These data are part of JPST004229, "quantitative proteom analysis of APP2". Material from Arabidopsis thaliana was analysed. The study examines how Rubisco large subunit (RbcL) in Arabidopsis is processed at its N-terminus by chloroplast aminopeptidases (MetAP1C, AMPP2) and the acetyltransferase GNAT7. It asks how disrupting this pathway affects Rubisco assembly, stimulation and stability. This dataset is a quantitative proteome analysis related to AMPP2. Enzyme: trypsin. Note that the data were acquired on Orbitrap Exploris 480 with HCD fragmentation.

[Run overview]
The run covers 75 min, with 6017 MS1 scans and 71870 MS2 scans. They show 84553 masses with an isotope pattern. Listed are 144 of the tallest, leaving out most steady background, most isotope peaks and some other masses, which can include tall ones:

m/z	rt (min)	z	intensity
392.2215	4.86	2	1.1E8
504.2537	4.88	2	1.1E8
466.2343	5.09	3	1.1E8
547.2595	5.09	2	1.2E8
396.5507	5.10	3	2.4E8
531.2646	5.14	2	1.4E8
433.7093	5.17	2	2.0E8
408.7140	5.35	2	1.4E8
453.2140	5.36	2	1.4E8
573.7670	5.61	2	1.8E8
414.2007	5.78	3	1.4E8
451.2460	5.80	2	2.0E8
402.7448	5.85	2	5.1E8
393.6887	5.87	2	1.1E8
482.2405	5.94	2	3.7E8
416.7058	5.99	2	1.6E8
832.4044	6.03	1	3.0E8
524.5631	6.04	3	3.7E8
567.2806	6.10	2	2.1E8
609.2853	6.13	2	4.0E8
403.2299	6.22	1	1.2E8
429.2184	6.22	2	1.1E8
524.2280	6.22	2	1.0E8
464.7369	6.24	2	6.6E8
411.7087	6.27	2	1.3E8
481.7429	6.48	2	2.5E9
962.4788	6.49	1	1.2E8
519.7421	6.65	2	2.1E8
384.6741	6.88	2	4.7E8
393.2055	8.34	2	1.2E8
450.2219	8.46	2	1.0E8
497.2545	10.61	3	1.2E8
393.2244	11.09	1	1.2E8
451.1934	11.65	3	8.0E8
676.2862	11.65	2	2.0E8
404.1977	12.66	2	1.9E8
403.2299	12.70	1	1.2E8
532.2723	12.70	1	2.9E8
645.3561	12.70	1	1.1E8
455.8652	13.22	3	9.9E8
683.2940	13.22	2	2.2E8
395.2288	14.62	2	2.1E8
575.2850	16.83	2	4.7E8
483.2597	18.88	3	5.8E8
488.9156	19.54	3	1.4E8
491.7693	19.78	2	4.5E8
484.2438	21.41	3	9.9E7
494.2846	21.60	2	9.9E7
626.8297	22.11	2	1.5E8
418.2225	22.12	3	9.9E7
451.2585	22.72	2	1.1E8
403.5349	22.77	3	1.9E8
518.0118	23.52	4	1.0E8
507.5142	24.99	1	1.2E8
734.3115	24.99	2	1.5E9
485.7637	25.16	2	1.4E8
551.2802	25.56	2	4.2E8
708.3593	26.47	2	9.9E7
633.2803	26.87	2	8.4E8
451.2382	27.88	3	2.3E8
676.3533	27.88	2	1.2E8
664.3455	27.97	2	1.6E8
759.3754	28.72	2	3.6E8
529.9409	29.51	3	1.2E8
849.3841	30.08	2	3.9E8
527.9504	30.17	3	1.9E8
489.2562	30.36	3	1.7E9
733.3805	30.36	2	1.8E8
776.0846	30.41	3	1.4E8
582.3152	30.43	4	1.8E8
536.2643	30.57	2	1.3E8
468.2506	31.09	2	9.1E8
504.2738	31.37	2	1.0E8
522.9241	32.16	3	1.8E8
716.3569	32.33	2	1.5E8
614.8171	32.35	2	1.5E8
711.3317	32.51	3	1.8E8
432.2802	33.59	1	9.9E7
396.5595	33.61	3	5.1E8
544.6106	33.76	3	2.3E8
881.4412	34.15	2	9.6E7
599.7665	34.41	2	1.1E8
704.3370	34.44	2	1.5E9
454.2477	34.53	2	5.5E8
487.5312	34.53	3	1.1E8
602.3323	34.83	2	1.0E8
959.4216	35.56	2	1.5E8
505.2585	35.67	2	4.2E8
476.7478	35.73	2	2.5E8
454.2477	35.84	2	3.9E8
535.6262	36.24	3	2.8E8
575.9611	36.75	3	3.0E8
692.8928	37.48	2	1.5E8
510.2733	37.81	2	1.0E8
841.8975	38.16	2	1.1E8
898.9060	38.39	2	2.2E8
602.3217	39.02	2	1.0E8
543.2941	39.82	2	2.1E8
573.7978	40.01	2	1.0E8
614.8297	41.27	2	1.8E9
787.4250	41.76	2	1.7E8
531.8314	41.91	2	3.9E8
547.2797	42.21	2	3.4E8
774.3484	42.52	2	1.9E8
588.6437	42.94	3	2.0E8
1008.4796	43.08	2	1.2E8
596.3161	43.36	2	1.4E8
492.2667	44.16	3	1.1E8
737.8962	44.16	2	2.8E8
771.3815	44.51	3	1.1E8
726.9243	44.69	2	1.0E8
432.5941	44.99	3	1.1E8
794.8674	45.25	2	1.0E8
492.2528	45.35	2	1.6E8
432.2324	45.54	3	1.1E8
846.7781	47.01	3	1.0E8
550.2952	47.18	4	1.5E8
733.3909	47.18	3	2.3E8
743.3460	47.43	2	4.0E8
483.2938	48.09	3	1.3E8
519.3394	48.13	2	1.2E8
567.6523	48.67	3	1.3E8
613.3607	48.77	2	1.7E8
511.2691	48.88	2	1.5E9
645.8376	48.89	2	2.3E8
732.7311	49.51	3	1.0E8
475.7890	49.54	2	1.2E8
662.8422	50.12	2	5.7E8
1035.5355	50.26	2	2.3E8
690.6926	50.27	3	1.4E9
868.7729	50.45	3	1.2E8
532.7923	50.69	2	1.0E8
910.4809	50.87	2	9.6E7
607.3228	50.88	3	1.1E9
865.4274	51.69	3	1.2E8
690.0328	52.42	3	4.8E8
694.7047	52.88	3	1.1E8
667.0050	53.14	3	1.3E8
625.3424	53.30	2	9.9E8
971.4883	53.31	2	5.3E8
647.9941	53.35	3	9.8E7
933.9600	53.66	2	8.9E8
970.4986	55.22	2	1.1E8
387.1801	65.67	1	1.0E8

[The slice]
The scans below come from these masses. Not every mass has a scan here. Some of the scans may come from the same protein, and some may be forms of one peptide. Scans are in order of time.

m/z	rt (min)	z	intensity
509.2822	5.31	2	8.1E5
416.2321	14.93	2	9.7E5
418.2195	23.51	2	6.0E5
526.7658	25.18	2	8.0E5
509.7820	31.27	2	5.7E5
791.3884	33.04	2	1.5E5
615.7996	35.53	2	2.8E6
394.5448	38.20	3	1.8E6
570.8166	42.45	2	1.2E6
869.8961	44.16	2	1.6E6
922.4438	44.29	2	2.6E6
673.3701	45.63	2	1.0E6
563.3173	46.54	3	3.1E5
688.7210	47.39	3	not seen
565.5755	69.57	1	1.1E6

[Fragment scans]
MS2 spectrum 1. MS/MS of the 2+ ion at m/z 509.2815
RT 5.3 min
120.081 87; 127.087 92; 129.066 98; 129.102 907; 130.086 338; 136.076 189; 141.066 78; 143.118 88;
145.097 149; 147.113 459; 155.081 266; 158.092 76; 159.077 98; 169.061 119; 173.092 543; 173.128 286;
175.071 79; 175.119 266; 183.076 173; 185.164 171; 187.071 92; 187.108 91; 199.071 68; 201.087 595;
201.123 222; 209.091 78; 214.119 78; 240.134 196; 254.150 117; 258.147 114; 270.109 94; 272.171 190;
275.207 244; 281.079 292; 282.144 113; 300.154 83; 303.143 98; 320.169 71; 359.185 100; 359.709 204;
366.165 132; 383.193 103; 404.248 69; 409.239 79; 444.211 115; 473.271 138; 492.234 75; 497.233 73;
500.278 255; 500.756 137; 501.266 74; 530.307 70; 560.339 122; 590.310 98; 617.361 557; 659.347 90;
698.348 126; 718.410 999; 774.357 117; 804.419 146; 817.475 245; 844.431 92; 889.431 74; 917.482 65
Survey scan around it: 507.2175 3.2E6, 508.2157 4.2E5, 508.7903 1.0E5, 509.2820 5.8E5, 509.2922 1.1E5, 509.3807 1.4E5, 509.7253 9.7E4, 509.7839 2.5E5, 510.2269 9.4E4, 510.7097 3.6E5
Sequences that fit:
* EAVTGGVEKK: firm, 99%
Protein: Histone H2B.3 (At2g28720, Q9SI96)
Identified fragments:
m/z 129.102: y1-H2O
m/z 130.086: y1-NH3
m/z 141.066: int. TG-H2O
m/z 147.113: y1
m/z 159.077: int. TG
m/z 173.092: a2
m/z 173.128: int. VT-CO
m/z 183.076: b2-H2O
m/z 201.087: b2
m/z 201.123: int. VT
m/z 214.119: int. GGV
m/z 240.134: int. EK-H2O
m/z 258.147: int. EK
m/z 275.207: y2
m/z 282.144: b3-H2O
m/z 300.154: b3
m/z 359.709: y7^2
m/z 383.193: b4-H2O
m/z 404.248: y3
m/z 409.239: y8^2
m/z 497.233: b6-H2O
m/z 500.278: prec-H2O^2
m/z 560.339: y5
m/z 617.361: y6
m/z 718.410: y7
m/z 817.475: y8

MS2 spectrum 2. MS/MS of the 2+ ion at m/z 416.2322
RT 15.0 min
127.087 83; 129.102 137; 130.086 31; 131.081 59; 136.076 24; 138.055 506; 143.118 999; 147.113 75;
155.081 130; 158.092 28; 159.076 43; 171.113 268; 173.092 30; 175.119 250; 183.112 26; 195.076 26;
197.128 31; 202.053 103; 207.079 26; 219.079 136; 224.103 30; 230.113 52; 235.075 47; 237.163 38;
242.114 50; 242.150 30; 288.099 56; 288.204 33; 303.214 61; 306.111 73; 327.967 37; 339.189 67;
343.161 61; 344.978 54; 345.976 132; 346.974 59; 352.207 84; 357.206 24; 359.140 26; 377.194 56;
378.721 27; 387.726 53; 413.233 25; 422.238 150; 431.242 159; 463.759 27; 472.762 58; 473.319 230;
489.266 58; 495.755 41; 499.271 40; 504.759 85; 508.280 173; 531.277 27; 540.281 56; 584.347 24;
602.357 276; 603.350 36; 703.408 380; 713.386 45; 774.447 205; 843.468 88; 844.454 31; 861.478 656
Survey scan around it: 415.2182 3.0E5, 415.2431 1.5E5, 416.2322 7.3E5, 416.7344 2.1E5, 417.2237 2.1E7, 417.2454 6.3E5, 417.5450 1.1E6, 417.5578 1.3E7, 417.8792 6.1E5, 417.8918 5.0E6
Sequences that fit:
* TQIDNIK: fair, 80%
Protein: Glycine-rich protein (At1g66820, Q9C9N4), if the peptide is right
Identified fragments:
m/z 129.102: y1-H2O
m/z 130.086: y1-NH3
m/z 147.113: y1
m/z 230.113: b2
m/z 357.206: y3-NH3
m/z 489.266: y4
m/z 584.347: y5-H2O
m/z 602.357: y5
m/z 713.386: y6-NH3
Probable co-eluting peptide: AVAM[Oxidation]SATEGLKR/3 at m/z 417.22, with b2 171.113, y1 175.119, b3 242.150, y2 303.214, y4 473.319, y6 703.408, y7 774.447, y8 861.478

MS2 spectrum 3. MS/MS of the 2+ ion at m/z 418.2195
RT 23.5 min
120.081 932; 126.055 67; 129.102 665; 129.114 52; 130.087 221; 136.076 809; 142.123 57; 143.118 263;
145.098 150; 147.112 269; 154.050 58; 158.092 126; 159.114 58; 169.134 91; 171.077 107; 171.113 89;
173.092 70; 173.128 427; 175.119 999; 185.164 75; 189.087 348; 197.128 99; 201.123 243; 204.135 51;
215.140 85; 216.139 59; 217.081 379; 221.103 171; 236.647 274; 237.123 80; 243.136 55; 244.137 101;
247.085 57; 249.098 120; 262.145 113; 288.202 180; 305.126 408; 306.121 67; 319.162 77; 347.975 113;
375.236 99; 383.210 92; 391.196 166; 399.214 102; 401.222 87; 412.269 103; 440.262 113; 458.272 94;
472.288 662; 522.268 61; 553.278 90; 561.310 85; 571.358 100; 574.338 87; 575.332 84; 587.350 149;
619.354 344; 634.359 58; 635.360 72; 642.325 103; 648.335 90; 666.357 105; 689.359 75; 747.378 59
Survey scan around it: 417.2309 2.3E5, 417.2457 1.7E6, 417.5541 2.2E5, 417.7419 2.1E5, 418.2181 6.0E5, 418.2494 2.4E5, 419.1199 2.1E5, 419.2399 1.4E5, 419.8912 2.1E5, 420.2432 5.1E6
Sequences that fit:
* SEFPVTR: good, 90%
Protein: Glycine-rich protein (At1g66820, Q9C9N4)
Identified fragments:
m/z 120.081: immonium F
m/z 129.114: immonium R
m/z 158.092: y1-NH3
m/z 175.119: y1
m/z 189.087: a2
m/z 217.081: b2
m/z 236.647: y4^2
m/z 375.236: y3
m/z 472.288: y4
m/z 619.354: y5

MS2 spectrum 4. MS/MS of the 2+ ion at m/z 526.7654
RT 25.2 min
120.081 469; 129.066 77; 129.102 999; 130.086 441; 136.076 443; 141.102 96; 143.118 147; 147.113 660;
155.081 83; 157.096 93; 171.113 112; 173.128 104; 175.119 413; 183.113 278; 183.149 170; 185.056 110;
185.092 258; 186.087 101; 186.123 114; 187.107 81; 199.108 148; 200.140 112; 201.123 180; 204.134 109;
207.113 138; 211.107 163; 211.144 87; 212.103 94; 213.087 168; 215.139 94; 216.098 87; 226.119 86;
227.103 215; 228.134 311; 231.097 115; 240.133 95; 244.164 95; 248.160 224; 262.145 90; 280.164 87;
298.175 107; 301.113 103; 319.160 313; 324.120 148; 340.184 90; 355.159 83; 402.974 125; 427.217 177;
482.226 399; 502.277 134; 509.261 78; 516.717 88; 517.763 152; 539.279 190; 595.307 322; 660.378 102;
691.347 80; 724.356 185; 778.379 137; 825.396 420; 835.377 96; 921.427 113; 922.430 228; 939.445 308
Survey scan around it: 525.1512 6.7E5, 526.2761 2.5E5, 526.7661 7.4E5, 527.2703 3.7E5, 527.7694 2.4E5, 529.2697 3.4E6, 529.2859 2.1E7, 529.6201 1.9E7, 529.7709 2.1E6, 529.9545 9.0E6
Sequences that fit:
* LNTELYGDK: firm, 99%
Protein: Rubisco accumulation factor 1.2, chloroplastic (RAF1.2, Q9SR19)
Identified fragments:
m/z 129.102: y1-H2O
m/z 130.086: y1-NH3
m/z 136.076: immonium Y
m/z 147.113: y1
m/z 200.140: a2
m/z 211.107: b2-NH3
m/z 228.134: b2
m/z 319.160: y3
m/z 482.226: y4
m/z 517.763: prec-H2O^2
m/z 595.307: y5
m/z 724.356: y6
m/z 825.396: y7
m/z 921.427: y8-H2O
m/z 922.430: y8-NH3
m/z 939.445: y8

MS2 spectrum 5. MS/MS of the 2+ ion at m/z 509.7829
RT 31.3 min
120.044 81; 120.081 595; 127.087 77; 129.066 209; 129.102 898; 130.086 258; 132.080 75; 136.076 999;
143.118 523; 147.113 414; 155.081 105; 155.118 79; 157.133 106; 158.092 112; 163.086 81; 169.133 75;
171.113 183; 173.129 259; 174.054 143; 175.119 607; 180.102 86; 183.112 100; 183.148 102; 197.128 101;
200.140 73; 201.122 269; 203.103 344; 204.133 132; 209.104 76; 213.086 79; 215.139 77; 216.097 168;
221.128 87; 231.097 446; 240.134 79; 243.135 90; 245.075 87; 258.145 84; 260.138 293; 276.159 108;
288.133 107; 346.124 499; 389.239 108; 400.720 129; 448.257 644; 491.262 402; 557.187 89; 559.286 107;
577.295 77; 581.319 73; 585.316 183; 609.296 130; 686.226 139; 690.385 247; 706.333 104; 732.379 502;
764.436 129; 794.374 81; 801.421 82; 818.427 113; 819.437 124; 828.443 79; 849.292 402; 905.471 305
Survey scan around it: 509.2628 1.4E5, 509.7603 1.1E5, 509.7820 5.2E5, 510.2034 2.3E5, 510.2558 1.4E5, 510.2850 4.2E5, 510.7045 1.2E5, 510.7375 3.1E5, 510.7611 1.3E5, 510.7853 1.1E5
Sequences that fit:
* ISQLEPGFK: firm, 99%
Protein: Alpha/beta-Hydrolases superfamily protein (At2g32520, A0A1P8AZN3)
Identified fragments:
m/z 120.081: immonium F
m/z 129.102: y1-H2O
m/z 130.086: y1-NH3
m/z 147.113: y1
m/z 173.129: a2
m/z 183.112: b2-H2O
m/z 201.122: b2
m/z 400.720: y7-H2O^2
m/z 448.257: y4
m/z 559.286: y5-H2O
m/z 577.295: y5
m/z 690.385: y6
m/z 801.421: y7-NH3
m/z 818.427: y7
m/z 905.471: y8

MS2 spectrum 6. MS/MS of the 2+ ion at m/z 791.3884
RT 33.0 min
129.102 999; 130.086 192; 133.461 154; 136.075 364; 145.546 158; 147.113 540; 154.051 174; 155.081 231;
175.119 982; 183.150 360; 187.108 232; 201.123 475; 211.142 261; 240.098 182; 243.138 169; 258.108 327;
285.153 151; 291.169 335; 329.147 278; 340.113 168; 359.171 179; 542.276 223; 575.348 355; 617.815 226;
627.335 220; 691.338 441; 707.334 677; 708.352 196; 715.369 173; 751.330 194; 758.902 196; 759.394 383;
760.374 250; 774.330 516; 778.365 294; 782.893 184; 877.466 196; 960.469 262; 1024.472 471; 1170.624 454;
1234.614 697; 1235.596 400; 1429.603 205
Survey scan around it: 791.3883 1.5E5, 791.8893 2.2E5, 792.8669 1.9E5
Sequences that fit: unassigned

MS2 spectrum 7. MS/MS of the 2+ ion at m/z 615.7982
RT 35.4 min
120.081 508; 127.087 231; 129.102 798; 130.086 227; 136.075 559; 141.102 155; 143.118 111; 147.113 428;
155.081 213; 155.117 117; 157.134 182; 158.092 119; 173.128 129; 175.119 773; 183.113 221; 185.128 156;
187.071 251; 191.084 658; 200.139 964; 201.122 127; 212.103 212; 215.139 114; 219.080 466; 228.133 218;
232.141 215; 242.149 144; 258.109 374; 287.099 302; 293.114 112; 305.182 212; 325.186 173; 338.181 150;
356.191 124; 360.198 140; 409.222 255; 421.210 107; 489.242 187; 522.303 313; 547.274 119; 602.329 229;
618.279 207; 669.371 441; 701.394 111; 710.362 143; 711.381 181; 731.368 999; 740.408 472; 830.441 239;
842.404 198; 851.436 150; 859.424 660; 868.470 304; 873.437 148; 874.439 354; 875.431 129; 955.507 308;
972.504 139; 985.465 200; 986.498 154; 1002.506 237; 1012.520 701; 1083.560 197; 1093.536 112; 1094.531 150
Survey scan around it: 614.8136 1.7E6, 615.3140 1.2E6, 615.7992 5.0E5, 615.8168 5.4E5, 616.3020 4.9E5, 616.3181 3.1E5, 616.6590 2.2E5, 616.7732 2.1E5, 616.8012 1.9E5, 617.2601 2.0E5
Sequences that fit:
* M[Oxidation]AGSQAFLAYR: firm, 99%
Protein: Auxin-induced in root cultures protein 12 (AIR12, Q94BT2)
Identified fragments:
m/z 120.081: immonium F
m/z 136.075: immonium Y
m/z 155.081: b2-CH4SO
m/z 158.092: y1-NH3
m/z 175.119: y1
m/z 191.084: a2
m/z 212.103: b3-CH4SO
m/z 219.080: b2
m/z 338.181: y2
m/z 409.222: y3
m/z 522.303: y4
m/z 669.371: y5
m/z 740.408: y6
m/z 851.436: y7-NH3
m/z 868.470: y7
m/z 955.507: y8
m/z 1012.520: y9
m/z 1083.560: y10

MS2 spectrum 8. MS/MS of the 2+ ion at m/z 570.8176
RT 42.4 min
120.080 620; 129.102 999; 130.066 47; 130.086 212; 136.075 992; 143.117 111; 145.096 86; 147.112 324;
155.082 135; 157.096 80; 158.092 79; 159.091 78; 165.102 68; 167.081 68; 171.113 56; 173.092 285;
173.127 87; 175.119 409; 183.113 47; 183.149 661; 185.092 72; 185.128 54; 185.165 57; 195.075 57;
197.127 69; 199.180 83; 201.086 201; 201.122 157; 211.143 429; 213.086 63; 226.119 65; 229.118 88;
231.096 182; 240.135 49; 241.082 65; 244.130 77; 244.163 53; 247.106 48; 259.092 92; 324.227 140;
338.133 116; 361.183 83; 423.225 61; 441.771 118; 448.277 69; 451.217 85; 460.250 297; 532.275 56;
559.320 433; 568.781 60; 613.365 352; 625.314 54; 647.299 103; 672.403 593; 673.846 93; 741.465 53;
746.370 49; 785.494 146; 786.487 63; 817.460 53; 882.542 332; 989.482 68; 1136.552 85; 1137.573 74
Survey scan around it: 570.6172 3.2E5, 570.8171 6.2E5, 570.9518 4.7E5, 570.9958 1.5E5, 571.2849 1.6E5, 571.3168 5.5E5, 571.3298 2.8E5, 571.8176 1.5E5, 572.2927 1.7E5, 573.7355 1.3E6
Sequences that fit:
* EEPLLVVADR: firm, 99%
Protein: Rubisco accumulation factor 1.2, chloroplastic (RAF1.2, Q9SR19)
Identified fragments:
m/z 158.092: y1-NH3
m/z 175.119: y1
m/z 231.096: a2
m/z 241.082: b2-H2O
m/z 259.092: b2
m/z 324.227: int. PLL
m/z 338.133: b3-H2O
m/z 361.183: y3
m/z 441.771: y8^2
m/z 451.217: b4-H2O
m/z 460.250: y4
m/z 559.320: y5
m/z 672.403: y6
m/z 785.494: y7
m/z 882.542: y8
Probable co-eluting peptide: AEYPIFDKVDVNGDK/3 at m/z 570.62, with y1 147.112, b2 201.086, y5 532.275, y6 647.299, y7 746.370, y10 1136.552

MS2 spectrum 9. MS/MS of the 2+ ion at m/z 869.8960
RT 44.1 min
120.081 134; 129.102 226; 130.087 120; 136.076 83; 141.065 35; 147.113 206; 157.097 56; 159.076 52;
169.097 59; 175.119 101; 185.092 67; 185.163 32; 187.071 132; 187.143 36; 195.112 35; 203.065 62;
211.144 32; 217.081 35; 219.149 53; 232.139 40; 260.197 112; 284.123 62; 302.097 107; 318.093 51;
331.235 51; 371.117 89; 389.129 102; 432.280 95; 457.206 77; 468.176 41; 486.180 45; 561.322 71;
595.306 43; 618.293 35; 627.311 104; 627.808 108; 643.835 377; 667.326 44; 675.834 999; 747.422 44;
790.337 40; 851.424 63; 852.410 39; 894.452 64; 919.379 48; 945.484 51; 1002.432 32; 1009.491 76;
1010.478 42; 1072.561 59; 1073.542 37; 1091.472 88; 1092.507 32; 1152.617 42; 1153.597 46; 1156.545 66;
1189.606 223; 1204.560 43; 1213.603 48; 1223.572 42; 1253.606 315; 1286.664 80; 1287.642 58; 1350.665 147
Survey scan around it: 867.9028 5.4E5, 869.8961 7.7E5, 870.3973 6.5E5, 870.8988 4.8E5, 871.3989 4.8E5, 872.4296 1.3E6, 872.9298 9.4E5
Sequences that fit:
* ADDSPPFDM[Oxidation]SVETALK: firm, 99%
Protein: Protein CHAPERONE-LIKE PROTEIN OF POR1, chloroplastic (AN1_LOCUS8468, A0A654EUN3)
Identified fragments:
m/z 120.081: immonium F
m/z 129.102: y1-H2O
m/z 130.087: y1-NH3
m/z 147.113: y1
m/z 157.097: int. SP-CO
m/z 159.076: a2
m/z 185.092: int. SP
m/z 187.071: b2
m/z 195.112: int. PP
m/z 203.065: int. DS
m/z 260.197: y2
m/z 302.097: b3
m/z 318.093: int. DDS
m/z 331.235: y3
m/z 371.117: b4-H2O
m/z 389.129: b4
m/z 432.280: y4
m/z 457.206: int. PPFD
m/z 468.176: b5-H2O
m/z 486.180: b5
m/z 561.322: y5
m/z 595.306: y11-CH4SO^2
m/z 618.293: y11-H2O^2
m/z 627.311: y11^2
m/z 627.808: y11^2 isotope
m/z 643.835: y12-CH4SO^2
m/z 667.326: y12-NH3^2
m/z 675.834: y12^2
m/z 747.422: y7
m/z 894.452: y8
m/z 945.484: y9-CH4SO
m/z 1009.491: y9
m/z 1156.545: y10
m/z 1189.606: y11-CH4SO
m/z 1253.606: y11
m/z 1286.664: y12-CH4SO
m/z 1350.665: y12

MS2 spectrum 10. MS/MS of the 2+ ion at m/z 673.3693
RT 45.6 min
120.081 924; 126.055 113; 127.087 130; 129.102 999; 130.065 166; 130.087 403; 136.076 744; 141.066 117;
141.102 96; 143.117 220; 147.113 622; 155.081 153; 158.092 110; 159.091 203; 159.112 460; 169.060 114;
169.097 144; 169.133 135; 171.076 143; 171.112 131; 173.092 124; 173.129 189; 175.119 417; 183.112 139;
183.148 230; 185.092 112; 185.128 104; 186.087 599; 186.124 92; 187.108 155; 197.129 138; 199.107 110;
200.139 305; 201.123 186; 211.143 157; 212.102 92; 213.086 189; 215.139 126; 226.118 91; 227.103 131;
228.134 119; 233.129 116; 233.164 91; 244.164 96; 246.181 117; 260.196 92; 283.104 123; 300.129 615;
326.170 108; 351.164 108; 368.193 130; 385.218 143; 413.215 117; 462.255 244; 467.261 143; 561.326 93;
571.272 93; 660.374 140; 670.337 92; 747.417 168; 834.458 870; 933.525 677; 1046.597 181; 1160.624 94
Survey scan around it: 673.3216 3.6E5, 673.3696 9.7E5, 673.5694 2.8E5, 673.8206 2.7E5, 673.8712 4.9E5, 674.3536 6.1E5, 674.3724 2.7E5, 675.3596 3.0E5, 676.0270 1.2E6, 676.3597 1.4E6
Sequences that fit:
* ANNLVSSVVSEVK: firm, 99%
Protein: Putative 3'(2'),5'-bisphosphate nucleotidase, mitochondrial (At4g05090, Q9M0Y6)
Identified fragments:
m/z 129.102: y1-H2O
m/z 130.087: y1-NH3
m/z 147.113: y1
m/z 158.092: a2
m/z 169.060: b2-NH3
m/z 186.087: b2
m/z 246.181: y2
m/z 283.104: b3-NH3
m/z 300.129: b3
m/z 385.218: a4
m/z 413.215: b4
m/z 462.255: y4
m/z 467.261: y9^2
m/z 561.326: y5
m/z 747.417: y7
m/z 834.458: y8
m/z 933.525: y9
m/z 1046.597: y10

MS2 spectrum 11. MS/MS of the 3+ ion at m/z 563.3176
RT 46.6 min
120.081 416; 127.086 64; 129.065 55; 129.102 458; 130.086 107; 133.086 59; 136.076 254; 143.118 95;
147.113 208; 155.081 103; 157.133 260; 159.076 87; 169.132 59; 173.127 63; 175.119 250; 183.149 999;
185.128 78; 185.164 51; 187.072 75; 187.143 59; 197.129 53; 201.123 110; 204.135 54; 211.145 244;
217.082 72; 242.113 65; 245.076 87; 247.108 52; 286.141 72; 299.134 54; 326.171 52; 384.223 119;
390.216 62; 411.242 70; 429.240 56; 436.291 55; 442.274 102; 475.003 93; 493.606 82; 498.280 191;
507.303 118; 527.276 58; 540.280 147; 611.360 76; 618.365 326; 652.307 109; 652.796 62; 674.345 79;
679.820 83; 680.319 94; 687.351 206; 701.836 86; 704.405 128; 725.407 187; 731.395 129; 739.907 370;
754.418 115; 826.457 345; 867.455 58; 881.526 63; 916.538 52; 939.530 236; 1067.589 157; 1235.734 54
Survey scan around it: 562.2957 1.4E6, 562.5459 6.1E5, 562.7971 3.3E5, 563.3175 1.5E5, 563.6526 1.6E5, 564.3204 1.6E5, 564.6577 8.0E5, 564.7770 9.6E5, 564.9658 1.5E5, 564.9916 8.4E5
Sequences that fit:
* KPTSIGDVSVYVPGLR: tentative, 60%
Protein: At1g73390 (At1g73390, Q9FX34), if the peptide is right
Identified fragments:
m/z 136.076: immonium Y
m/z 175.119: y1
m/z 442.274: y4
m/z 704.405: y6
m/z 867.455: b9-H2O

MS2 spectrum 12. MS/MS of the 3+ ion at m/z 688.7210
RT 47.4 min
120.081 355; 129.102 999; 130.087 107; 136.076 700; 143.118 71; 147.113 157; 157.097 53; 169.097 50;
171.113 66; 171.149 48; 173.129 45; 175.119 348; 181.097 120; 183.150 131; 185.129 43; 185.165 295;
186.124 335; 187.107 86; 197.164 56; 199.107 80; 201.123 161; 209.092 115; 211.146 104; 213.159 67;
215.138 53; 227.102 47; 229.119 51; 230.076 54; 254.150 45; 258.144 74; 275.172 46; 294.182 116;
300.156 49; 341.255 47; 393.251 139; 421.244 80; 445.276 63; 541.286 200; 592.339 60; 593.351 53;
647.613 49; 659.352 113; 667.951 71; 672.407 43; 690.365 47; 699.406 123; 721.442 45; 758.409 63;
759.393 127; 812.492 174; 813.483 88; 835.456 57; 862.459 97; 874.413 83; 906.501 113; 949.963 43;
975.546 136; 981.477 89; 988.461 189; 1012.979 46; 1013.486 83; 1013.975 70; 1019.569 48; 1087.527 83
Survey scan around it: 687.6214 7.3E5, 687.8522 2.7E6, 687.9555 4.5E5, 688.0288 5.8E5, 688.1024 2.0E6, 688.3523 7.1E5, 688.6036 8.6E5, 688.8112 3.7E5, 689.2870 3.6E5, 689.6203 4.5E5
Sequences that fit:
* KVLPWDGKEEPLLVVADR: good, 90%
Protein: Rubisco accumulation factor 1.2, chloroplastic (RAF1.2, Q9SR19)
Identified fragments:
m/z 175.119: y1
m/z 181.097: y3^2
m/z 211.146: b2-NH3
m/z 341.255: b3
m/z 393.251: y7^2
m/z 672.407: y6
m/z 862.459: y15^2
Probable co-eluting peptide: KLASLADLYVNDAFGTAHR/3 at m/z 688.03, with y5 541.286, b7 699.406, y7 759.393, b8 812.492, y9 988.461, y10 1087.527

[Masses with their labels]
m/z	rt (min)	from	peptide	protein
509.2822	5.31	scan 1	EAVTGGVEKK	At2g28720
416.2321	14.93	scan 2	TQIDNIK (uncertain)	Glycine-rich protein (Q9C9N4), if the peptide is right
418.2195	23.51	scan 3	SEFPVTR	Glycine-rich protein (Q9C9N4)
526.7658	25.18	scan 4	LNTELYGDK	RAF1.2
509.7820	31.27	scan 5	ISQLEPGFK	Alpha/beta-Hydrolases superfamily protein (A0A1P8AZN3)
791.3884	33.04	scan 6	unknown	-
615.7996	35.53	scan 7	M[Oxidation]AGSQAFLAYR	AIR12
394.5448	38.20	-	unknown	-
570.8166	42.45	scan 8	EEPLLVVADR	RAF1.2
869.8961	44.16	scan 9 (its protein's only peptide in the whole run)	ADDSPPFDM[Oxidation]SVETALK	Protein CHAPERONE-LIKE PROTEIN OF POR1, chloroplastic (A0A654EUN3) (rests on one peptide)
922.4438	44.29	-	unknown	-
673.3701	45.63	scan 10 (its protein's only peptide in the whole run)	ANNLVSSVVSEVK	At4g05090 (rests on one peptide)
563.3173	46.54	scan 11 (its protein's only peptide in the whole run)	KPTSIGDVSVYVPGLR (uncertain)	At1g73390 (Q9FX34), if the peptide is right (rests on one peptide)
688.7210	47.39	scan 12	KVLPWDGKEEPLLVVADR	RAF1.2
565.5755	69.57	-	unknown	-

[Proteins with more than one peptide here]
- Scans 4, 8 and 12: 3 peptides of Rubisco accumulation factor 1.2, chloroplastic (RAF1.2, Q9SR19). These scans cover residues 260-268 and 370-387 of its 449 residues.